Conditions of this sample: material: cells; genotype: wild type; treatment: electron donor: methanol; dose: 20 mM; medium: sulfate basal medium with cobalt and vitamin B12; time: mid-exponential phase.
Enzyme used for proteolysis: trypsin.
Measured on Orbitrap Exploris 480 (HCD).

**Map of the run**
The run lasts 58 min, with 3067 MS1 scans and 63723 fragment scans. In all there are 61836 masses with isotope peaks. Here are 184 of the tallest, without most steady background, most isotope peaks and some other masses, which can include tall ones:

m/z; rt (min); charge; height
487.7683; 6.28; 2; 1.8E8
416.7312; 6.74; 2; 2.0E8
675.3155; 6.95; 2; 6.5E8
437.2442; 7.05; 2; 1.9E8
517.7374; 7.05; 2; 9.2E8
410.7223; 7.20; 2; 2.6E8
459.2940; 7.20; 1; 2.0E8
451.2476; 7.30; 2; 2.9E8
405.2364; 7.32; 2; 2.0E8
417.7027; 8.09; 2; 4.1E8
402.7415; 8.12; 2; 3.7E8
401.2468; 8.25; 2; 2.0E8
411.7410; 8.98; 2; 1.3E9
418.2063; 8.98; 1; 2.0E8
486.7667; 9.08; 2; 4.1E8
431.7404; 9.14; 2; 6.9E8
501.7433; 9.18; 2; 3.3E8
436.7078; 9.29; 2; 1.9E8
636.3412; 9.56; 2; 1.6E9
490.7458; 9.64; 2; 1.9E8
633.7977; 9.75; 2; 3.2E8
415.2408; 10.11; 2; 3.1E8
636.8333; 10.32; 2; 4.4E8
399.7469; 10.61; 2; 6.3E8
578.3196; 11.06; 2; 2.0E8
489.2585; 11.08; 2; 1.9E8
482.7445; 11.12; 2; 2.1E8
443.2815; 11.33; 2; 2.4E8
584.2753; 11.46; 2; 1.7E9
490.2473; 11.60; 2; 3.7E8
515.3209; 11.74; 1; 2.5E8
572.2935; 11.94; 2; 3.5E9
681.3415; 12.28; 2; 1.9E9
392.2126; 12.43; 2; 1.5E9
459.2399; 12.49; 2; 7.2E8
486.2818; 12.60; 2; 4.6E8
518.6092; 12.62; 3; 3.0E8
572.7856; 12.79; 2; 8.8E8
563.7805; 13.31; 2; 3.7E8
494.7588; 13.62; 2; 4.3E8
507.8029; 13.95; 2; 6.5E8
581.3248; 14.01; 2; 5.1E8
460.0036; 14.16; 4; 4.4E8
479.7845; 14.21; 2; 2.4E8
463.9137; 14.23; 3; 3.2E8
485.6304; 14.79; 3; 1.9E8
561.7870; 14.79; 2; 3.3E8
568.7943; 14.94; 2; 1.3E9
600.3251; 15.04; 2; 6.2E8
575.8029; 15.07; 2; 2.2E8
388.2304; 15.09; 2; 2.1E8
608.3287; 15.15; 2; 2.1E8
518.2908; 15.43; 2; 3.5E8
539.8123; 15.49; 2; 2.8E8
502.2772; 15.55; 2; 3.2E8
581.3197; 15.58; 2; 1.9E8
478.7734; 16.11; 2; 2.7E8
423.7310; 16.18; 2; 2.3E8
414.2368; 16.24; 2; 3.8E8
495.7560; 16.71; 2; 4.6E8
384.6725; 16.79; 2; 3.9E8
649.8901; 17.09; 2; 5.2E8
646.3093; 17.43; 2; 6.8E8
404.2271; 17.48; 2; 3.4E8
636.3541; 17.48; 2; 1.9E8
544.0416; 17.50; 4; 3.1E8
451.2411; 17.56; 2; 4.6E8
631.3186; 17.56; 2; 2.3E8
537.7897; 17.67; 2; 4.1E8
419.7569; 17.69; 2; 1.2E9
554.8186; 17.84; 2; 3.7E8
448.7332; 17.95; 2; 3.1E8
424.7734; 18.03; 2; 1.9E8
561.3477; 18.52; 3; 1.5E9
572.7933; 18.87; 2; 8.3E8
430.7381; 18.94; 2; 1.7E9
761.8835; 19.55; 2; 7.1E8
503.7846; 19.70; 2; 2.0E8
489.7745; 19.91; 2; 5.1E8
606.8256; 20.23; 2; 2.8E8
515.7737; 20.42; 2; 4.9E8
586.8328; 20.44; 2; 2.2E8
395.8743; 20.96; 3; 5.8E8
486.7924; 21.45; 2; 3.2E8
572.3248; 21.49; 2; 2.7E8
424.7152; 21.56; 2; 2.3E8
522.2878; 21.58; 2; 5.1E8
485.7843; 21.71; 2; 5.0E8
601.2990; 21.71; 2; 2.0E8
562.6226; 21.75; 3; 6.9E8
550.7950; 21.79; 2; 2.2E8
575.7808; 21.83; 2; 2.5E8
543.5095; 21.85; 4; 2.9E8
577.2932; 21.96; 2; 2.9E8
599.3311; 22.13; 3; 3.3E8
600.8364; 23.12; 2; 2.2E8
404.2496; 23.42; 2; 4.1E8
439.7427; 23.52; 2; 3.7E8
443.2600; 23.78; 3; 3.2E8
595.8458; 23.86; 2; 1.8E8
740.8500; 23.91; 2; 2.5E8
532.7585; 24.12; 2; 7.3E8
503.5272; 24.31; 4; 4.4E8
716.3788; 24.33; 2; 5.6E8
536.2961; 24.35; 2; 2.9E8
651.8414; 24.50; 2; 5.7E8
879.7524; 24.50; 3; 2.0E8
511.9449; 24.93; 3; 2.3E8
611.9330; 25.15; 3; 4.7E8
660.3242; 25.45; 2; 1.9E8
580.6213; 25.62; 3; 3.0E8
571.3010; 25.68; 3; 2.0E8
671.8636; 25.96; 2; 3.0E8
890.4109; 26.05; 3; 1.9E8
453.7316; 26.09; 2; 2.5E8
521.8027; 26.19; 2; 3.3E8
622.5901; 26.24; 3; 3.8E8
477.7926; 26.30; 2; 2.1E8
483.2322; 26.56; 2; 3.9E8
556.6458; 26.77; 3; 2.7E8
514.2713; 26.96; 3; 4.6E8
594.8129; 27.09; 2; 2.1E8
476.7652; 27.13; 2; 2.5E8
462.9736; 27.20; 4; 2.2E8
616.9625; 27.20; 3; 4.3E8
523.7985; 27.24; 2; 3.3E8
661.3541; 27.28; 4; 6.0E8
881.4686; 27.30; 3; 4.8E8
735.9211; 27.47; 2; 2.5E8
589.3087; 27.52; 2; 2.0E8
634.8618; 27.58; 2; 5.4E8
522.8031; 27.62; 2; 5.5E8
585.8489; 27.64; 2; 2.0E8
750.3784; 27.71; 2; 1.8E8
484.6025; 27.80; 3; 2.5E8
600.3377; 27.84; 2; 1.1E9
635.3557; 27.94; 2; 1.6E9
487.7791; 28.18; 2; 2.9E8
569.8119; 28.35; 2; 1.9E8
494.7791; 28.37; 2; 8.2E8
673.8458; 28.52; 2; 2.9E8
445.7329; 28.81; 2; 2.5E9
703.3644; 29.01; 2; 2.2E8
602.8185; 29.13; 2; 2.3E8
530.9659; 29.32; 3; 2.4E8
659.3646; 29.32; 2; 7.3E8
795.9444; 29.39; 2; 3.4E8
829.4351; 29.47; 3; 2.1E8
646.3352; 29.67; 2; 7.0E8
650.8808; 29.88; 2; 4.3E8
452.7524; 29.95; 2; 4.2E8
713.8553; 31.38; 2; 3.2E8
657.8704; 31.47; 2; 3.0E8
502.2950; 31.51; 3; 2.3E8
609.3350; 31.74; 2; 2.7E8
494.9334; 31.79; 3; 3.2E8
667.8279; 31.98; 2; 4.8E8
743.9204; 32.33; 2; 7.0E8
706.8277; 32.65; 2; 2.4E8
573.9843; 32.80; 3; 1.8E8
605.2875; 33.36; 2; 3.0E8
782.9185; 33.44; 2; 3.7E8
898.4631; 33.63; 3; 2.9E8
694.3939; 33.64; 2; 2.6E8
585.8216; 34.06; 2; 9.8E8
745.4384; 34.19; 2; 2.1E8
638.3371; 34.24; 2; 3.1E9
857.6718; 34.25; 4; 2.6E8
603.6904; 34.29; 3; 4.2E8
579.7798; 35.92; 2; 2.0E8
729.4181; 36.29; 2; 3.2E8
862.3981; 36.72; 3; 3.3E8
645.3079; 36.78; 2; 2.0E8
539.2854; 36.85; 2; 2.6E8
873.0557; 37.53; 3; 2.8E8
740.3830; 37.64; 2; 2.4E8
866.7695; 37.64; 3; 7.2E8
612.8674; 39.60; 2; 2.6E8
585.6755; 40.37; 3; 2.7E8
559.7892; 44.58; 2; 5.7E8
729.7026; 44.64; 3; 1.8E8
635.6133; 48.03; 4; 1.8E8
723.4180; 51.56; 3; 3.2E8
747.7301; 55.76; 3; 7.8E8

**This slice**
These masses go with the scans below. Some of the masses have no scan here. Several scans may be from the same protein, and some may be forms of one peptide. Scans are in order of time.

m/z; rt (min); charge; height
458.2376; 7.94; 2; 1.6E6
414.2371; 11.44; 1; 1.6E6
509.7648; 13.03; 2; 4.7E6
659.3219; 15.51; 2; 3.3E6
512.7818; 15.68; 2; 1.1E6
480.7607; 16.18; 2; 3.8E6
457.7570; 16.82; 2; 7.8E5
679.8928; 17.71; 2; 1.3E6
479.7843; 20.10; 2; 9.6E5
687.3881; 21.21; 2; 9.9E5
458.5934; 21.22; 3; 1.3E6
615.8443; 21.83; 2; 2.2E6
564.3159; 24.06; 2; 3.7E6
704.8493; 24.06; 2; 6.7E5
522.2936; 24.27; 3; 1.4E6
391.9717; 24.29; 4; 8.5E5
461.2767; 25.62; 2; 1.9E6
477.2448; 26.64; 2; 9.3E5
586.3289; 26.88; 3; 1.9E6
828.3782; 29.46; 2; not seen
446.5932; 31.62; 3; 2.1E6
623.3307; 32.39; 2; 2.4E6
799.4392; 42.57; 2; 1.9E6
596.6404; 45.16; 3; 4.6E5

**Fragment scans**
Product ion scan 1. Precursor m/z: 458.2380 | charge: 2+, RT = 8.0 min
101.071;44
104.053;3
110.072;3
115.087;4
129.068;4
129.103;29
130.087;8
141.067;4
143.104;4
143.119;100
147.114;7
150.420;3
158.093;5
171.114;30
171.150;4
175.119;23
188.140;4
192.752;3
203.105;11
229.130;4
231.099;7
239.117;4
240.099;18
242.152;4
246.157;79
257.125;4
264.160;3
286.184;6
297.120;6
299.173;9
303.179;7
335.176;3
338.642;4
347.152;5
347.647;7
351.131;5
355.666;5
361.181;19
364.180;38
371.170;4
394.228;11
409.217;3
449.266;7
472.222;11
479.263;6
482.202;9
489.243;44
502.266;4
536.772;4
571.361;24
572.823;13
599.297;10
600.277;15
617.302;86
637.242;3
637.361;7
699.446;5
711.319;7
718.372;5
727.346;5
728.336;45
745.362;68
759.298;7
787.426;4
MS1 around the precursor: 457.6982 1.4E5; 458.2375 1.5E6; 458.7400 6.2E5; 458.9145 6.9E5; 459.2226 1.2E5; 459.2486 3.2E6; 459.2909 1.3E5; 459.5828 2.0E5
Putative peptide: GLQQQDAR (very high, 99%)
Fragment ions: 101.071 = immonium Q | 143.119 = a2 | 158.093 = y1-NH3 | 171.114 = b2 | 175.119 = y1 | 229.130 = y2-NH3 | 242.152 = int(LQ) | 246.157 = y2 | 257.125 = int(QQ) | 299.173 = b3 | 361.181 = y3 | 364.180 = y6-H2O++ | 409.217 = b4-H2O | 472.222 = y4-NH3 | 489.243 = y4 | 599.297 = y5-H2O | 600.277 = y5-NH3 | 617.302 = y5 | 727.346 = y6-H2O | 728.336 = y6-NH3 | 745.362 = y6

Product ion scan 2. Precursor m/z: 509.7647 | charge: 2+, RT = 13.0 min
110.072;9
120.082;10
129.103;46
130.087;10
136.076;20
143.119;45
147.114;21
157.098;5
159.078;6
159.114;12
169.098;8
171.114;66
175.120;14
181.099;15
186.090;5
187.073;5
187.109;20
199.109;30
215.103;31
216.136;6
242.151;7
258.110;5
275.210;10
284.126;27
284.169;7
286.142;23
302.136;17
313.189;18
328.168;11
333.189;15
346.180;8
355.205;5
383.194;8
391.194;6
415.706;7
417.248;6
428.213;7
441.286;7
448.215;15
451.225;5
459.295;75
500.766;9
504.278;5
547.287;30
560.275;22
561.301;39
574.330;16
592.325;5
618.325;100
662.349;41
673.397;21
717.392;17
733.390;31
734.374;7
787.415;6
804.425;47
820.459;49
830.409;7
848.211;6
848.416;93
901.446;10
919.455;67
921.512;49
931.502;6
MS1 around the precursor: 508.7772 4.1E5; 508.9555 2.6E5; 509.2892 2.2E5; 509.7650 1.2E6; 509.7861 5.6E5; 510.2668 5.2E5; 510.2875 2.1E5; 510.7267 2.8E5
Putative peptide: VADATGLSER (very high, 99%)
Fragment ions: 143.119 = a2 | 171.114 = b2 | 175.120 = y1 | 258.110 = int(ADA) | 286.142 = b3 | 391.194 = y3 | 415.706 = y8-H2O++ | 451.225 = y9-H2O++ | 500.766 = precursor-H2O++ | 504.278 = y4 | 561.301 = y5 | 662.349 = y6 | 733.390 = y7 | 830.409 = y8-H2O | 848.416 = y8 | 901.446 = y9-H2O | 919.455 = y9

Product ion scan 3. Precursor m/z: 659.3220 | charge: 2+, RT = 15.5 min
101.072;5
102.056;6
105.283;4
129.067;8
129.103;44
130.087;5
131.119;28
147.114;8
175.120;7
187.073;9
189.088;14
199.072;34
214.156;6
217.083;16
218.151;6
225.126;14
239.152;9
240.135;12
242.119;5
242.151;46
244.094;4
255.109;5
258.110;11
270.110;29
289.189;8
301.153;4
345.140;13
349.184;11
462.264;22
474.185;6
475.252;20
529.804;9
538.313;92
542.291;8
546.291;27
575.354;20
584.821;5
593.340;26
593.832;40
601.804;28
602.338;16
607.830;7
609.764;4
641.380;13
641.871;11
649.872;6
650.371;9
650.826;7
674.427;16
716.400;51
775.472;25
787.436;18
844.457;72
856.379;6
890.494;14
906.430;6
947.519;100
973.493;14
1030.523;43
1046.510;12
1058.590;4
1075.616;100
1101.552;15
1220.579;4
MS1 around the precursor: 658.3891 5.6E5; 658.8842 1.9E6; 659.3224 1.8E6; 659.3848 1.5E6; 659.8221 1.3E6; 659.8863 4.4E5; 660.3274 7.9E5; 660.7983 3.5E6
Putative peptide: DTAGEGAGLAGEAAK (very high, 99%)
Fragment ions: 102.056 = immonium E | 129.103 = y1-H2O | 130.087 = y1-NH3 | 147.114 = y1 | 189.088 = a2 | 199.072 = b2-H2O | 217.083 = b2 | 218.151 = y2 | 244.094 = int(GEG) | 258.110 = int(AGE) | 270.110 = b3-H2O | 289.189 = y3 | 345.140 = b4 | 474.185 = b5 | 475.252 = y5 | 546.291 = y6 | 601.804 = y14++ | 716.400 = y8 | 787.436 = y9 | 844.457 = y10 | 973.493 = y11 | 1030.523 = y12 | 1101.552 = y13
Likely co-fragmented peptide: IQKGDTVILSSR [z=2] - 175.120 = y1 | 242.151 = b2 | 349.184 = y3 | 575.354 = y5 | 674.427 = y6 | 775.472 = y7 | 890.494 = y8 | 947.519 = y9 | 1075.616 = y10

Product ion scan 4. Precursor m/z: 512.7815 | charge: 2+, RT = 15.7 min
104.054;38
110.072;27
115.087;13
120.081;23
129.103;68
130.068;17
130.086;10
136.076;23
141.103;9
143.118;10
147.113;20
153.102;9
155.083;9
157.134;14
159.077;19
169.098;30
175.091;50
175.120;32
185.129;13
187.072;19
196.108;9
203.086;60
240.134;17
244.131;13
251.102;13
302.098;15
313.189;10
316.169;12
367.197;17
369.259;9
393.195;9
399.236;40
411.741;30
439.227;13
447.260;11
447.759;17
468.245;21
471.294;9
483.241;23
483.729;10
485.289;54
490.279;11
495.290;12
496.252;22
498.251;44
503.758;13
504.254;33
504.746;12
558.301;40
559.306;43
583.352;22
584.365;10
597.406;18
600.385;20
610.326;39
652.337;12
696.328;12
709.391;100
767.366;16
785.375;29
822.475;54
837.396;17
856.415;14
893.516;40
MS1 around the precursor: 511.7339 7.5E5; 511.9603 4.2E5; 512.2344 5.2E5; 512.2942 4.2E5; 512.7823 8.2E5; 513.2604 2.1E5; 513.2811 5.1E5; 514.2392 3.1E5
Putative peptide: MALLHFHR (very low, 35%)
Fragment ions: 104.054 = immonium M | 110.072 = immonium H | 120.081 = immonium F | 175.091 = a2 | 175.120 = y1 | 203.086 = b2 | 316.169 = b3 | 411.741 = y6++ | 447.260 = y7++ | 709.391 = y5 | 822.475 = y6 | 893.516 = y7

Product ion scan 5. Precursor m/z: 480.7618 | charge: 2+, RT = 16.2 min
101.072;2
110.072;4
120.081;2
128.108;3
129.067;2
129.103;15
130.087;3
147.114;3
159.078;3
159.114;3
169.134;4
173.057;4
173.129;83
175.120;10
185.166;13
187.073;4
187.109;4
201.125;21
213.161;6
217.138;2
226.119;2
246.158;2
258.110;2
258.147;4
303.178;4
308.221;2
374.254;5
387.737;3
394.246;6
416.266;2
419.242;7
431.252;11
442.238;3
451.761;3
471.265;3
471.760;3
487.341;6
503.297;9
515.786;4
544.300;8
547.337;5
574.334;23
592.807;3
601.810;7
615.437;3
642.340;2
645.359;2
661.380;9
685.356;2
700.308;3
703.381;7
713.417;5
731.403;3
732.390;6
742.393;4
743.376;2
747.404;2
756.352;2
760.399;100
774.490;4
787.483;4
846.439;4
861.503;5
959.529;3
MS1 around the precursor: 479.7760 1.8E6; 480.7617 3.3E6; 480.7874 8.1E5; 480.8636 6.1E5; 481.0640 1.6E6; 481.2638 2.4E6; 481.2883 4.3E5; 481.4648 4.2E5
Putative peptide: SIGEASLGAR (very high, 99%)
Fragment ions: 101.072 = int(GA-CO) | 129.067 = int(GA) | 159.078 = int(AS) | 173.129 = a2 | 175.120 = y1 | 187.073 = int(GE) | 201.125 = b2 | 246.158 = y2 | 258.110 = int(GEA) | 258.147 = b3 | 303.178 = y3 | 416.266 = y4 | 471.760 = precursor-H2O++ | 503.297 = y5 | 574.334 = y6 | 703.381 = y7 | 742.393 = y8-H2O | 743.376 = y8-NH3 | 760.399 = y8

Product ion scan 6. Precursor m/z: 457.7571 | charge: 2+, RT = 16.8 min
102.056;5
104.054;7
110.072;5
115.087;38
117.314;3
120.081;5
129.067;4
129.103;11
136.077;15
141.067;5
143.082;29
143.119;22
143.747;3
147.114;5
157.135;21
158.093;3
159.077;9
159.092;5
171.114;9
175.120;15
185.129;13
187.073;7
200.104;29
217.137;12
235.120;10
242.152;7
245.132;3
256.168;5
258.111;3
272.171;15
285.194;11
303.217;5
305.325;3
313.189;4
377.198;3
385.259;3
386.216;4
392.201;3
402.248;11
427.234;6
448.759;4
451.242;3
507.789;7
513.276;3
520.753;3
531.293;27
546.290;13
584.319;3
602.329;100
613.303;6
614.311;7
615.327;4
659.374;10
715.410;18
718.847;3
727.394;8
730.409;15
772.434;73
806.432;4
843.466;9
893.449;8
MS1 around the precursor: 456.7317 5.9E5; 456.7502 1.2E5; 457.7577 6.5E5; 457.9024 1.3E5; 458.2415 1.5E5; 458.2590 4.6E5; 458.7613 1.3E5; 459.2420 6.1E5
Putative peptide: AAGLAENLR (very high, 99%)
Fragment ions: 102.056 = immonium E | 115.087 = a2 | 129.067 = int(AG) | 143.082 = b2 | 143.119 = int(GL-CO) | 157.135 = int(LA-CO) | 158.093 = y1-NH3 | 171.114 = int(GL) | 175.120 = y1 | 185.129 = int(LA) | 200.104 = b3 | 242.152 = int(AGL) | 285.194 = a4 | 313.189 = b4 | 402.248 = y3 | 531.293 = y4 | 584.319 = y5-H2O | 602.329 = y5 | 715.410 = y6 | 772.434 = y7 | 843.466 = y8

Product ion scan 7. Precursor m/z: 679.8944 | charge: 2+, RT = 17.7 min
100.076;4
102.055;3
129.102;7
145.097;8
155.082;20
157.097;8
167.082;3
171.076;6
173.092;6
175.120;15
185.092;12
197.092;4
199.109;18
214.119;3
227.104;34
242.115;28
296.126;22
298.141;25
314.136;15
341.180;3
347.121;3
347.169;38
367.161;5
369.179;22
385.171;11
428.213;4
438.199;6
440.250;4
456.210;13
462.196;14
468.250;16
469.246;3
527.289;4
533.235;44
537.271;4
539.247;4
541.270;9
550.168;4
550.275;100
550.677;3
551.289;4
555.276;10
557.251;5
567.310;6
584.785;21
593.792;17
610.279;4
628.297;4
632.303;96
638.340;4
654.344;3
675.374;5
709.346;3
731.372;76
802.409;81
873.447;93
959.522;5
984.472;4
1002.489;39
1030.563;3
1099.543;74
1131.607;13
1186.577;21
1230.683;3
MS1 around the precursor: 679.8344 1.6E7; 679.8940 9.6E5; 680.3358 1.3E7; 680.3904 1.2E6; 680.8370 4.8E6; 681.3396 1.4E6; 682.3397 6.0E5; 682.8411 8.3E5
Putative peptide: KVTAGNLGTTLAGR (high, 90%)
Fragment ions: 175.120 = y1 | 440.250 = b5-NH3 | 675.374 = y7 | 959.522 = y10 | 1030.563 = y11 | 1131.607 = y12 | 1230.683 = y13
Likely co-fragmented peptide: ATSPEAAVVADGDR [z=2] - 173.092 = b2 | 347.169 = y3 | 462.196 = y4 | 628.297 = b7 | 632.303 = y6 | 802.409 = y8 | 1002.489 = y10

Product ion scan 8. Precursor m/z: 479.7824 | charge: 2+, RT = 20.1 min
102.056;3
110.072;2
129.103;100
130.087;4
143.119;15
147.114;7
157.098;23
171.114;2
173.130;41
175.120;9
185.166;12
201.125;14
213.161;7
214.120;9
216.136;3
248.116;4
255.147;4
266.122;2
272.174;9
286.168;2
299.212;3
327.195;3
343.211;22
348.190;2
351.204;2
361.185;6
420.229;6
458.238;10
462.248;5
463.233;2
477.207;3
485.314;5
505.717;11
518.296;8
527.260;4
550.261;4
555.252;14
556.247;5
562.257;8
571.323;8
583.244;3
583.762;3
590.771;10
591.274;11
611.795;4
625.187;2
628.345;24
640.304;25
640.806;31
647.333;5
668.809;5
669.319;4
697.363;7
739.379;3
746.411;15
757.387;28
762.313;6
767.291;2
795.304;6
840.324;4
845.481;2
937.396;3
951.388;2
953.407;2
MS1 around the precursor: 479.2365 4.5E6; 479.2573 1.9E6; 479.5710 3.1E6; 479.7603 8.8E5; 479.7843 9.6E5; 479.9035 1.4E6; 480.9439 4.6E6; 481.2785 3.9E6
Putative peptide: LVVEGLSNK (high, 90%)
Fragment ions: 102.056 = immonium E | 129.103 = y1-H2O | 130.087 = y1-NH3 | 147.114 = y1 | 185.166 = a2 | 213.161 = b2 | 348.190 = y3 | 518.296 = y5 | 647.333 = y6 | 746.411 = y7 | 845.481 = y8
Likely co-fragmented peptide: SLEGPLGER [z=2] - 175.120 = y1 | 201.125 = b2 | 361.185 = y3 | 571.323 = y5 | 628.345 = y6 | 757.387 = y7

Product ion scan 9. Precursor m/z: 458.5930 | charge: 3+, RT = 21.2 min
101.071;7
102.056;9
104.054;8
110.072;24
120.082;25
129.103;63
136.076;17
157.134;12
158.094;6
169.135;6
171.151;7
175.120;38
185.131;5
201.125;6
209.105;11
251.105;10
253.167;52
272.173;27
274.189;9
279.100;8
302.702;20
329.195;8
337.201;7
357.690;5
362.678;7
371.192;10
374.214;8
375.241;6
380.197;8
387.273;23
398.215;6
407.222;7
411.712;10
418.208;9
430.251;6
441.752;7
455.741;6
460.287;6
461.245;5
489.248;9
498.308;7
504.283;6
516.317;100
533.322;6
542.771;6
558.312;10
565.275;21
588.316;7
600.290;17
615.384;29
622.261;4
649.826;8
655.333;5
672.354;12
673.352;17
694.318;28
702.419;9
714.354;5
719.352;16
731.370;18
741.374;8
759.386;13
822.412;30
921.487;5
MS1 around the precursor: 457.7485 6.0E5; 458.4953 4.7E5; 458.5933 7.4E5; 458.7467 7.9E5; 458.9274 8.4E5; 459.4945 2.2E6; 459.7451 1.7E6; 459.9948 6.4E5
Putative peptide: KLGMQNSVELVR (very high, 99%)
Fragment ions: 101.071 = immonium Q | 102.056 = immonium E | 104.054 = immonium M | 158.094 = y1-NH3 | 175.120 = y1 | 274.189 = y2 | 371.192 = b7-H2O++ | 380.197 = b7++ | 387.273 = y3 | 430.251 = b4 | 498.308 = y4-H2O | 516.317 = y4 | 558.312 = b5 | 615.384 = y5 | 655.333 = b6-NH3 | 672.354 = b6 | 702.419 = y6 | 741.374 = b7-H2O | 759.386 = b7
Likely co-fragmented peptide: HAKPVVDYVKEFNER [z=4] - 209.105 = b2 | 337.201 = b3 | 418.208 = y3 | 533.322 = b5 | 565.275 = y4 | 694.318 = y5 | 822.412 = y6 | 921.487 = y7

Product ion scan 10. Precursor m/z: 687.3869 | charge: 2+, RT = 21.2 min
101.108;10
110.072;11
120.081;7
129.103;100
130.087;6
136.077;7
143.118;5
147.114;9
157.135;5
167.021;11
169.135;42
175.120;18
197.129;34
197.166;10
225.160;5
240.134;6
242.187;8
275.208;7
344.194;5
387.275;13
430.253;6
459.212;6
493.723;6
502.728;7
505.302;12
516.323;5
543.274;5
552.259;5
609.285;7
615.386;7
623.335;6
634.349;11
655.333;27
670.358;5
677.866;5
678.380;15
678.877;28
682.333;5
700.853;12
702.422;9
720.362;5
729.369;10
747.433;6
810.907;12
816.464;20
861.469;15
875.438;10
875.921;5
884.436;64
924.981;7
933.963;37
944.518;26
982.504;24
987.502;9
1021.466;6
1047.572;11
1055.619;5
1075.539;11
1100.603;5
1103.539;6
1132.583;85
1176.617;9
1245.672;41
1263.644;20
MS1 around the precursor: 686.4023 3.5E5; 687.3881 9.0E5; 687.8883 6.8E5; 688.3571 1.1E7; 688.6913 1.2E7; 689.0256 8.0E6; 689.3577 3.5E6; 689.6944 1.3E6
The same neutral mass as scan 9, in a different charge state and at about the same time. Shared peaks include scan 9's b4, y1, y3, y4, y5 and y6.
Putative peptide: KLGMQNSVELVR (very high, 99%)
Fragment ions: 101.108 = a1 | 175.120 = y1 | 225.160 = b2-NH3 | 242.187 = b2 | 387.275 = y3 | 430.253 = b4 | 516.323 = y4 | 615.386 = y5 | 623.335 = y11++ | 655.333 = b6-NH3 | 678.380 = precursor-H2O++ | 678.877 = precursor-NH3++ | 702.422 = y6 | 816.464 = y7 | 944.518 = y8 | 987.502 = b9 | 1075.539 = y9 | 1100.603 = b10 | 1132.583 = y10 | 1245.672 = y11
Likely co-fragmented peptide: VPVFYGHSESVNIETEKK [z=3] - 147.114 = y1 | 197.129 = b2 | 275.208 = y2 | 505.302 = y4 | 634.349 = y5 | 747.433 = y6 | 861.469 = y7 | 1047.572 = y9 | 1176.617 = y10 | 1263.644 = y11

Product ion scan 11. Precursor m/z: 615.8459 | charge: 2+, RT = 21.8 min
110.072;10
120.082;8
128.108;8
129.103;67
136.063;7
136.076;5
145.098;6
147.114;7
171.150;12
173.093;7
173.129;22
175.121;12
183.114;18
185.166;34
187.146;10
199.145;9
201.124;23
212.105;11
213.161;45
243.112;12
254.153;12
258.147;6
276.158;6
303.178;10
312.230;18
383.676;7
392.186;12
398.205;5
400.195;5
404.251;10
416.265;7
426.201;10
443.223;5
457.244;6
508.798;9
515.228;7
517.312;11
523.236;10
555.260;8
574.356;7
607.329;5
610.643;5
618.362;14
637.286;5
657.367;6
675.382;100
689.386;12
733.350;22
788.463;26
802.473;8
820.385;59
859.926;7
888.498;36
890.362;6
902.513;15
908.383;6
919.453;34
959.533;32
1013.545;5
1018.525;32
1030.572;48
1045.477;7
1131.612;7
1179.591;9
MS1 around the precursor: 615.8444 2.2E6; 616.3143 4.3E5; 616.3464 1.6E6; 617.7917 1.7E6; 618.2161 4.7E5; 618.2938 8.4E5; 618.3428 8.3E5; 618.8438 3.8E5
Compared with scan 7, the neutral mass is about 128.10 Da lighter. The peaks in common include scan 7's y1, y7, y10, y11 and y12.
Putative peptide: VTAGNLGTTLAGR (very high, 99%)
Fragment ions: 173.129 = a2 | 175.121 = y1 | 183.114 = b2-H2O | 201.124 = b2 | 243.112 = int(AGN) | 254.153 = b3-H2O | 303.178 = y3 | 416.265 = y4 | 426.201 = b5-NH3 | 443.223 = b5 | 517.312 = y5 | 607.329 = precursor-NH3++ | 618.362 = y6 | 657.367 = y7-H2O | 675.382 = y7 | 788.463 = y8 | 902.513 = y9 | 959.533 = y10 | 1013.545 = y11-NH3 | 1030.572 = y11 | 1131.612 = y12
Likely co-fragmented peptide: KSDSHLDFDLDAVKEK [z=3] - 147.114 = y1 | 276.158 = y2 | 404.251 = y3 | 555.260 = b5 | 574.356 = y5 | 689.386 = y6 | 802.473 = y7 | 1179.591 = y10

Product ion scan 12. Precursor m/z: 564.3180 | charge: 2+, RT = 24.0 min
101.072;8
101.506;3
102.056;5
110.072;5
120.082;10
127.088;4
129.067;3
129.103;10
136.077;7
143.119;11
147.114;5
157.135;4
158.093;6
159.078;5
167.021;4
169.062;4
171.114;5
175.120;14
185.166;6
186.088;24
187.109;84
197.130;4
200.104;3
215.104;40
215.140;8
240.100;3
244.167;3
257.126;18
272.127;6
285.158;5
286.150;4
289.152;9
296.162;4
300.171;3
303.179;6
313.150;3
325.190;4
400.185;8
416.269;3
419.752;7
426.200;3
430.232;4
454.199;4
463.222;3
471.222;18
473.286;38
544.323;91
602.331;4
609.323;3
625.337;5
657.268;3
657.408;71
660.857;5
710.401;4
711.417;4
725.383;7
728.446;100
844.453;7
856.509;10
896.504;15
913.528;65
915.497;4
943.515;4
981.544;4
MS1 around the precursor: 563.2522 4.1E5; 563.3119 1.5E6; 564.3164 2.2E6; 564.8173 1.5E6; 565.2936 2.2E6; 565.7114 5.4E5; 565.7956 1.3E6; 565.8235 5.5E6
Putative peptide: DVGQAIAGIQR (very high, 99%)
Fragment ions: 101.072 = immonium Q | 129.067 = int(AG) | 143.119 = int(GI-CO) | 158.093 = y1-NH3 | 171.114 = int(GI) | 175.120 = y1 | 186.088 = int(GQ) | 187.109 = a2 | 200.104 = int(QA) | 215.104 = b2 | 257.126 = int(GQA) | 272.127 = b3 | 285.158 = int(VGQ) | 286.150 = y2-NH3 | 303.179 = y2 | 400.185 = b4 | 454.199 = b5-NH3 | 471.222 = b5 | 473.286 = y4 | 544.323 = y5 | 657.408 = y6 | 711.417 = y7-NH3 | 728.446 = y7 | 856.509 = y8 | 896.504 = y9-NH3 | 913.528 = y9

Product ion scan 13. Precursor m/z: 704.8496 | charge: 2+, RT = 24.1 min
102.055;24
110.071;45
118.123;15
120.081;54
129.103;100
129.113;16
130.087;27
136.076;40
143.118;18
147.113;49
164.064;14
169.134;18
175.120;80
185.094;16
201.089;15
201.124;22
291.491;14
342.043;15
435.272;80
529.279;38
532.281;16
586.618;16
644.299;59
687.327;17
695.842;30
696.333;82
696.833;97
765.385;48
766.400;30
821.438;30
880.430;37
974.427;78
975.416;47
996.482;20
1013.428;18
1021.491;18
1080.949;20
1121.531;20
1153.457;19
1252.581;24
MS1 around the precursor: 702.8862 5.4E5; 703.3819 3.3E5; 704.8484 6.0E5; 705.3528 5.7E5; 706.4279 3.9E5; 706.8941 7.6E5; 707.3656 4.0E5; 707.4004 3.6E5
Putative peptide: RGSLDDSGADFLR (high, 90%)
Fragment ions: 120.081 = immonium F | 129.113 = a1 | 175.120 = y1 | 201.124 = int(SL) | 435.272 = y3 | 529.279 = b5 | 532.281 = y4-H2O | 644.299 = b6 | 695.842 = precursor-H2O++ | 696.333 = precursor-NH3++ | 696.833 = precursor-NH3++ isotope | 765.385 = y7 | 880.430 = y8 | 974.427 = b10 | 1252.581 = y12

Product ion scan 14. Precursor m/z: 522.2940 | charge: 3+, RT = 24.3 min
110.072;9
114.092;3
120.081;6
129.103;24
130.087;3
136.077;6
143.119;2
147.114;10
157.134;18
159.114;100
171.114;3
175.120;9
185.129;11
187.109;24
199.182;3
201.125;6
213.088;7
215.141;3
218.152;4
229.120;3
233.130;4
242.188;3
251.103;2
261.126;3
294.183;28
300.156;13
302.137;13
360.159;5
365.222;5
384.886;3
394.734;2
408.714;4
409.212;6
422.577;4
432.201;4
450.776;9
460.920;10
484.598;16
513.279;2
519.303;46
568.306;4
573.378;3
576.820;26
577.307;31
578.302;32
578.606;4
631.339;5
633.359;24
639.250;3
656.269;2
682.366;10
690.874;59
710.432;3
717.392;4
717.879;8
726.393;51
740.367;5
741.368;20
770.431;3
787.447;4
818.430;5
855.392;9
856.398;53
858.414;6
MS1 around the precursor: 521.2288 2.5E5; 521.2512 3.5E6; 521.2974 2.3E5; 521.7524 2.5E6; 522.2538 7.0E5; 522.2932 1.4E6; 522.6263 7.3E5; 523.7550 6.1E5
Putative peptide: LADIDHLTGLANRR (very high, 99%)
Fragment ions: 110.072 = immonium H | 157.134 = a2 | 175.120 = y1 | 185.129 = b2 | 300.156 = b3 | 422.577 = y11+++ | 450.776 = y8++ | 460.920 = y12+++ | 484.598 = y13+++ | 519.303 = y9++ | 568.306 = y10-NH3++ | 576.820 = y10++ | 633.359 = y11++ | 682.366 = y12-NH3++ | 690.874 = y12++ | 717.392 = y13-H2O++ | 717.879 = y13-NH3++ | 726.393 = y13++ | 770.431 = y7-NH3 | 787.447 = y7
Likely co-fragmented peptide: SVDYPDFAK [z=2] - 147.114 = y1 | 187.109 = b2 | 218.152 = y2 | 302.137 = b3 | 365.222 = y3 | 740.367 = y6 | 855.392 = y7

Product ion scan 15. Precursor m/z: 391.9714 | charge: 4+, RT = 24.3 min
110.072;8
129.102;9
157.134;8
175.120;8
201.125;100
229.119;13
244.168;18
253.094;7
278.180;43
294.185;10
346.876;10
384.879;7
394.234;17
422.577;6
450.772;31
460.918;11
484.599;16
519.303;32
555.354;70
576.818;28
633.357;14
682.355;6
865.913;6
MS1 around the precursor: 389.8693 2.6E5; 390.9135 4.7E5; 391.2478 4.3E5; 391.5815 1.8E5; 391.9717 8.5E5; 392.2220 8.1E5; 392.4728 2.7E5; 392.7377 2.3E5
The same neutral mass as scan 14, in a different charge state and at about the same time. Shared peaks include that scan's y1, y8++, y9++, y10++, y11++, y11+++, y12+++ and y13+++.
Putative peptide: LADIDHLTGLANRR (very high, 99%)
Fragment ions: 110.072 = immonium H | 157.134 = a2 | 175.120 = y1 | 201.125 = int(DI-CO) | 229.119 = int(DI) | 253.094 = int(DH) | 384.879 = y10+++ | 394.234 = y7++ | 422.577 = y11+++ | 450.772 = y8++ | 460.918 = y12+++ | 484.599 = y13+++ | 519.303 = y9++ | 576.818 = y10++ | 633.357 = y11++ | 682.355 = y12-NH3++

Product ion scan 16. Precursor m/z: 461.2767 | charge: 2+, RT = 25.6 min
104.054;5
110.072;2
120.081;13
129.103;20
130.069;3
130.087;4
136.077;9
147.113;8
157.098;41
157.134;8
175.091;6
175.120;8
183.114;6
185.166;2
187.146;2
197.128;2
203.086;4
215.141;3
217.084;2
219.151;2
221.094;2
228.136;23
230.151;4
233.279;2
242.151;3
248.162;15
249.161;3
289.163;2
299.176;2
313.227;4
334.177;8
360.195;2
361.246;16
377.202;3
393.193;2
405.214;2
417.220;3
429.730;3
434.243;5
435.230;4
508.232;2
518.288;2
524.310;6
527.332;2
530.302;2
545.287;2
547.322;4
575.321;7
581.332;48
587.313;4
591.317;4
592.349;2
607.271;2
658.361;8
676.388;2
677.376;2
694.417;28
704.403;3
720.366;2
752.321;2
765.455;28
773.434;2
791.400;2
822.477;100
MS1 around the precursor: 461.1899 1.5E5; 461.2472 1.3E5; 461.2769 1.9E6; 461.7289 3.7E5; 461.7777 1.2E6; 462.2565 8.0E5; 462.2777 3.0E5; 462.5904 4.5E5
Putative peptide: VGALGYLTK (very high, 99%)
Fragment ions: 129.103 = a2 | 130.087 = y1-NH3 | 136.077 = immonium Y | 147.113 = y1 | 157.098 = b2 | 187.146 = int(LT-CO) | 197.128 = int(LT-H2O) | 215.141 = int(LT) | 221.094 = int(GY) | 228.136 = b3 | 230.151 = y2-H2O | 242.151 = int(GAL) | 248.162 = y2 | 334.177 = int(LGY) | 361.246 = y3 | 405.214 = int(ALGY) | 524.310 = y4 | 581.332 = y5 | 694.417 = y6 | 765.455 = y7 | 822.477 = y8

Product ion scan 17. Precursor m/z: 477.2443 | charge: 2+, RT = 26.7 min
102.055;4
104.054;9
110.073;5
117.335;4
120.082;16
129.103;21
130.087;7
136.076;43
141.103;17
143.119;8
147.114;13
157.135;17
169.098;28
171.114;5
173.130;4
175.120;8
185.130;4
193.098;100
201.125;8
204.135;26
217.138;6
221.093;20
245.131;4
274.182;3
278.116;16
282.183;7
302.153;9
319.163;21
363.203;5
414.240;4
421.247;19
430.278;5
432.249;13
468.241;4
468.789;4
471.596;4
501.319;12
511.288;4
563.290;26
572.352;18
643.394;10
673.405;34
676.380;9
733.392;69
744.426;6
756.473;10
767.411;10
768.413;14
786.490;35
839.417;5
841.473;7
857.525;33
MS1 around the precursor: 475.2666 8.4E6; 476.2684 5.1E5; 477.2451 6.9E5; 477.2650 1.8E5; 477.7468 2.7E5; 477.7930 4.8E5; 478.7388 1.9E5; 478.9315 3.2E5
Putative peptide: GYGLMLDGK (very high, 99%)
Fragment ions: 104.054 = immonium M | 129.103 = y1-H2O | 130.087 = y1-NH3 | 136.076 = immonium Y | 143.119 = int(GL-CO) | 147.114 = y1 | 171.114 = int(GL) | 193.098 = a2 | 204.135 = y2 | 221.093 = b2 | 278.116 = b3 | 319.163 = y3 | 414.240 = y4-H2O | 432.249 = y4 | 468.241 = precursor-H2O++ | 563.290 = y5 | 676.380 = y6 | 733.392 = y7

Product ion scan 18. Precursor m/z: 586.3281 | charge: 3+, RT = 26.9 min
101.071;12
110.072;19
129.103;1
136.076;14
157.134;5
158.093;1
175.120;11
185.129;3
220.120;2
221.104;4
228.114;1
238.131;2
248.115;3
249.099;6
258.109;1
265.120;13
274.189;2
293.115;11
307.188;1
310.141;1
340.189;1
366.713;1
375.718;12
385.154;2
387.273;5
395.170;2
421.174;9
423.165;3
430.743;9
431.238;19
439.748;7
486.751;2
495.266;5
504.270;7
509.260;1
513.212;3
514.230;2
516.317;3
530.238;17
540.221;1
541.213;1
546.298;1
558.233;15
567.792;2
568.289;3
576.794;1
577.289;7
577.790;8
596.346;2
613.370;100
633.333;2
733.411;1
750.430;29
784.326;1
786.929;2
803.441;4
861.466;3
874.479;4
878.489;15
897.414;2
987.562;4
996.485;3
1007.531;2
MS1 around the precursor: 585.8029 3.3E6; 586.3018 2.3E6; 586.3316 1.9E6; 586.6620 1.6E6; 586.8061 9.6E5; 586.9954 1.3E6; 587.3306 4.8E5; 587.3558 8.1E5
Putative peptide: ALATQDAVIAGLSGDAKR (high, 90%)
Fragment ions: 101.071 = immonium Q | 157.134 = a2 | 158.093 = y1-NH3 | 175.120 = y1 | 185.129 = b2 | 546.298 = y5 | 633.333 = y6 | 786.929 = y16++ | 803.441 = y8 | 874.479 = y9 | 987.562 = y10

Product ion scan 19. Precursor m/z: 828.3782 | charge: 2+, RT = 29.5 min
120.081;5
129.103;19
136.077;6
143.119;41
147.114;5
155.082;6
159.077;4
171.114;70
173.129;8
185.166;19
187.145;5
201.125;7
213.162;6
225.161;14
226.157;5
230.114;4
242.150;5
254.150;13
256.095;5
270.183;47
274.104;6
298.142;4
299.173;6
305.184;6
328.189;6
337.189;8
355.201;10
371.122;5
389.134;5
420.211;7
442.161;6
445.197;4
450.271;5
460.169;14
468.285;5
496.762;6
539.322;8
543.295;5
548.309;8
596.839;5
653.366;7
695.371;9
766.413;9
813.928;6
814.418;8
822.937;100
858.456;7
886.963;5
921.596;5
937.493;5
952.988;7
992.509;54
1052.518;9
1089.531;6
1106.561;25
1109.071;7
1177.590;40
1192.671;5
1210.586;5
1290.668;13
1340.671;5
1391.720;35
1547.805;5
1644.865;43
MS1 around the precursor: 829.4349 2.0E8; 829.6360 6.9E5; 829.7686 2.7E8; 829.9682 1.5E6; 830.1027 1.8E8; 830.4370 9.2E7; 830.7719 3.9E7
Putative peptide: unidentified

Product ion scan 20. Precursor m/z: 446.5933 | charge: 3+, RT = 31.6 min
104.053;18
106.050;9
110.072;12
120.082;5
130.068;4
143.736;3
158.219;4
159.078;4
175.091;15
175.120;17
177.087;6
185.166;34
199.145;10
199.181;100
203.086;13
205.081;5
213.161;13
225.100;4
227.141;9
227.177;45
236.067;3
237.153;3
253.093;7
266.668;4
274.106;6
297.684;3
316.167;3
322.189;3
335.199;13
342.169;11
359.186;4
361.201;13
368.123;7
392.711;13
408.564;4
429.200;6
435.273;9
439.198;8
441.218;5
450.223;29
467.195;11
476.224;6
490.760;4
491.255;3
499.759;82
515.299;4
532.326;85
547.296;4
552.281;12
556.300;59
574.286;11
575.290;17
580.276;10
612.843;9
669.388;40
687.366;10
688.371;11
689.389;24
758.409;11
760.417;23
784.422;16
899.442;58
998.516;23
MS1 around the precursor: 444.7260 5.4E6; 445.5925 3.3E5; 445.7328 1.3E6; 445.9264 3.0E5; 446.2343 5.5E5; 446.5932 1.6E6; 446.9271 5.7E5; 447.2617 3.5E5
Putative peptide: LLIVDDHPLFR (very high, 99%)
Fragment ions: 110.072 = immonium H | 120.082 = immonium F | 175.120 = y1 | 185.166 = int(IV-CO) | 199.181 = a2 | 213.161 = int(IV) | 225.100 = int(DH-CO) | 227.177 = b2 | 253.093 = int(DH) | 266.668 = y4++ | 322.189 = y2 | 335.199 = y5++ | 368.123 = int(DDH) | 392.711 = y6++ | 435.273 = y3 | 441.218 = y7-H2O++ | 450.223 = y7++ | 467.195 = int(VDDH) | 490.760 = y8-H2O++ | 499.759 = y8++ | 515.299 = y4-NH3 | 532.326 = y4 | 547.296 = y9-H2O++ | 556.300 = y9++ | 612.843 = y10++ | 669.388 = b6 | 784.422 = y6 | 899.442 = y7 | 998.516 = y8

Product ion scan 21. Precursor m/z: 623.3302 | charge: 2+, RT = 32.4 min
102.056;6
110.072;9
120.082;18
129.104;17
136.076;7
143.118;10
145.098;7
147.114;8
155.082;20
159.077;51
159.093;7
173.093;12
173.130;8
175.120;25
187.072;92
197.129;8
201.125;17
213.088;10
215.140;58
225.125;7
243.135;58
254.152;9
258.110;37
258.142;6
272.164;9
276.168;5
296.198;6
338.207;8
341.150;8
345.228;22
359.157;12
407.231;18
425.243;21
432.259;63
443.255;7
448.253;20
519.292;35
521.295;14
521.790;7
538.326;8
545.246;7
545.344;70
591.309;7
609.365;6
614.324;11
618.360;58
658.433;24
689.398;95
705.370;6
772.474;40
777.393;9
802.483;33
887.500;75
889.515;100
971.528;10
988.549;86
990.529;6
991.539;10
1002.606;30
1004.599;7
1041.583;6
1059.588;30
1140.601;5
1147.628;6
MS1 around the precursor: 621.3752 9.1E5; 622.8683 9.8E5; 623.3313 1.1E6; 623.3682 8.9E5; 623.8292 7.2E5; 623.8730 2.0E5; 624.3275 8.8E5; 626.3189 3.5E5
Putative peptide: DAATDNLLSGLR (very high, 99%)
Fragment ions: 145.098 = int(AT-CO) | 155.082 = int(AT-H2O) | 159.077 = a2 | 173.093 = int(AT) | 173.130 = int(LS-CO) | 175.120 = y1 | 187.072 = b2 | 201.125 = int(LS) | 258.110 = b3 | 341.150 = b4-H2O | 345.228 = y3 | 359.157 = b4 | 432.259 = y4 | 521.295 = y10-H2O++ | 545.344 = y5 | 614.324 = precursor-H2O++ | 658.433 = y6 | 772.474 = y7 | 887.500 = y8 | 971.528 = y9-NH3 | 988.549 = y9 | 1041.583 = y10-H2O | 1059.588 = y10
Likely co-fragmented peptide: ELISLAVAATTR [z=2] - 243.135 = b2 | 276.168 = y2 | 443.255 = b4 | 448.253 = y4 | 519.292 = y5 | 618.360 = y6 | 689.398 = y7 | 802.483 = y8 | 889.515 = y9 | 1002.606 = y10

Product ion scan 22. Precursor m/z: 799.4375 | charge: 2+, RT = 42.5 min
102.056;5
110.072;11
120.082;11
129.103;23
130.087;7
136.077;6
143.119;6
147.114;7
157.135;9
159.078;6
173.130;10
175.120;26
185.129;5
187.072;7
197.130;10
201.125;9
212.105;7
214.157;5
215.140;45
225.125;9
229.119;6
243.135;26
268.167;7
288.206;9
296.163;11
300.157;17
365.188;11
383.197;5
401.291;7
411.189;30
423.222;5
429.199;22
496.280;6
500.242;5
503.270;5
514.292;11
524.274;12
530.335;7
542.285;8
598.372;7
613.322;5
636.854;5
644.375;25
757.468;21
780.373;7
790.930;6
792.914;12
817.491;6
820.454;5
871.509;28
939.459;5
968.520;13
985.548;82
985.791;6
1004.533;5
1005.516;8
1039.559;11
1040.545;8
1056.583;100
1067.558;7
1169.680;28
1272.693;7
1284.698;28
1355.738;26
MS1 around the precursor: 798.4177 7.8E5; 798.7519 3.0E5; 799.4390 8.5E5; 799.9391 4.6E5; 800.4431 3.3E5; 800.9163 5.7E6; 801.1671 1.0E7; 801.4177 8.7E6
Putative peptide: ELADLANNLNELIR (very high, 99%)
Fragment ions: 102.056 = a1 | 157.135 = int(LA-CO) | 159.078 = int(AD-CO) | 175.120 = y1 | 185.129 = int(LA) | 187.072 = int(AD) | 201.125 = int(DL-CO) | 215.140 = a2 | 225.125 = b2-H2O | 229.119 = int(DL) | 243.135 = b2 | 288.206 = y2 | 296.163 = b3-H2O | 300.157 = int(LAD) | 401.291 = y3 | 411.189 = b4-H2O | 429.199 = b4 | 514.292 = a5 | 524.274 = b5-H2O | 530.335 = y4 | 542.285 = b5 | 613.322 = b6 | 644.375 = y5 | 757.468 = y6 | 790.930 = precursor-NH3++ | 871.509 = y7 | 968.520 = y8-NH3 | 985.548 = y8 | 1039.559 = y9-NH3 | 1056.583 = y9 | 1169.680 = y10 | 1284.698 = y11 | 1355.738 = y12

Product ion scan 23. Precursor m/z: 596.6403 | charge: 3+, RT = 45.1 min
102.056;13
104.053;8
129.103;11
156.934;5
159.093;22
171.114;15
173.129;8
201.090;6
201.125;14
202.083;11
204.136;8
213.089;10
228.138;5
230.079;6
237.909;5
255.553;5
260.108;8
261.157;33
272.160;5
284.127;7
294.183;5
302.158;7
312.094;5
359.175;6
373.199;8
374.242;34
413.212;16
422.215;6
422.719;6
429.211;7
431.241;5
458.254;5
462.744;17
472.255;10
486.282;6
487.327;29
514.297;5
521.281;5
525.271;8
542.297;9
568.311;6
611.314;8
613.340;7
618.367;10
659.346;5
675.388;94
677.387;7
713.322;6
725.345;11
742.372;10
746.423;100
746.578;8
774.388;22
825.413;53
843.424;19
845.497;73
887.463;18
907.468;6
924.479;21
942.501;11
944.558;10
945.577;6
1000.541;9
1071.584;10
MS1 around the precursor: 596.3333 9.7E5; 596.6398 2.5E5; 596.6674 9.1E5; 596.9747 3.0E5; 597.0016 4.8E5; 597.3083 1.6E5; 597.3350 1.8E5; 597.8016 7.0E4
Putative peptide: NDWTSLALIDLDHFK (high, 90%)
Fragment ions: 129.103 = y1-H2O | 159.093 = immonium W | 202.083 = a2 | 230.079 = b2 | 294.183 = y2 | 431.241 = y3 | 458.254 = y12+++ | 659.346 = y5 | 774.388 = y6 | 887.463 = y7 | 1000.541 = y8 | 1071.584 = y9
Likely co-fragmented peptide: LGGNSLAETVVAGMIIGGK [z=3] - 171.114 = b2 | 204.136 = y2 | 261.157 = y3 | 374.242 = y4 | 429.211 = b5 | 487.327 = y5 | 542.297 = b6 | 618.367 = y6 | 675.388 = y7 | 742.372 = b8 | 746.423 = y8 | 843.424 = b9 | 845.497 = y9 | 944.558 = y10

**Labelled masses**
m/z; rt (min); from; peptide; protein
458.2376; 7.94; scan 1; GLQQQDAR; Methyl-accepting chemotaxis protein (A0A4P6HKQ3)
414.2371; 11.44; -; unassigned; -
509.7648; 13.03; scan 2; VADATGLSER; Methyl-accepting chemotaxis protein (A0A4P6HKQ3)
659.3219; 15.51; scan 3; DTAGEGAGLAGEAAK; Methyl-accepting chemotaxis protein (A0A4P6HKQ3)
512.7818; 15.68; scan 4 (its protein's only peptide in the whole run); MALLHFHR (only a guess); Glycosyltransferase (A0A6N7IRA7), if the peptide is right (rests on one peptide)
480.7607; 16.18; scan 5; SIGEASLGAR; Methyl-accepting chemotaxis protein (A0A4P6HKQ3)
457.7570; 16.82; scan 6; AAGLAENLR; diguanylate cyclase (A0A4P6HGT9)
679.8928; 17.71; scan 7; KVTAGNLGTTLAGR; Methyl-accepting chemotaxis protein (A0A4P6HKQ3)
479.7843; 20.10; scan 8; LVVEGLSNK; DNA-binding response regulator (A0A4P6HNE7)
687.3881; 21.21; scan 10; KLGMQNSVELVR; DNA-binding response regulator (A0A4P6HNE7)
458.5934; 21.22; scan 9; KLGMQNSVELVR; DNA-binding response regulator (A0A4P6HNE7)
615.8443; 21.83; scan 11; VTAGNLGTTLAGR; Methyl-accepting chemotaxis protein (A0A4P6HKQ3)
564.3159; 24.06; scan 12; DVGQAIAGIQR; Methyl-accepting chemotaxis protein (A0A4P6HKQ3)
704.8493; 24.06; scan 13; RGSLDDSGADFLR; diguanylate cyclase (A0A4P6HGT9)
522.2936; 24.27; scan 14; LADIDHLTGLANRR; diguanylate cyclase (A0A4P6HGT9)
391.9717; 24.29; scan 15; LADIDHLTGLANRR; diguanylate cyclase (A0A4P6HGT9)
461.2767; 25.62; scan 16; VGALGYLTK; DNA-binding response regulator (A0A4P6HNE7)
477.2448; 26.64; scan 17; GYGLMLDGK; Methyl-accepting chemotaxis protein (A0A4P6HKQ3)
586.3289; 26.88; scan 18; ALATQDAVIAGLSGDAKR; Methyl-accepting chemotaxis protein (A0A4P6HKQ3)
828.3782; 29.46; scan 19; unassigned; -
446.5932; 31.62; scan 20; LLIVDDHPLFR; DNA-binding response regulator (A0A4P6HNE7)
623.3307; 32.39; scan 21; DAATDNLLSGLR; DNA-binding response regulator (A0A4P6HNE7)
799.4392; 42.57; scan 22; ELADLANNLNELIR; Methyl-accepting chemotaxis protein (A0A4P6HKQ3)
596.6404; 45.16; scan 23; NDWTSLALIDLDHFK; diguanylate cyclase (A0A4P6HGT9)

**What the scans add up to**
- Scans 1, 2, 3, 5, 7, 11, 12, 17, 18 and 22: 10 peptides of Methyl-accepting chemotaxis protein (C3Y92_07575, A0A4P6HKQ3, Solidesulfovibrio carbinolicus). These scans cover residues 69-86, 201-209, 322-335, 511-520, 559-573, 654-664, 680-689 and 752-773 of its 784 residues.
- Scans 6, 13, 14, 15 and 23: 4 peptides of diguanylate cyclase (C3Y92_01400, A0A4P6HGT9, Solidesulfovibrio carbinolicus). These scans cover residues 219-232, 249-263, 315-323 and 350-362 of its 395 residues.
- Scans 8, 9, 10, 16, 20 and 21: 5 peptides of DNA-binding response regulator (C3Y92_13405, A0A4P6HNE7, Solidesulfovibrio carbinolicus). These scans cover residues 6-16, 98-118, 167-175 and 198-209 of its 218 residues.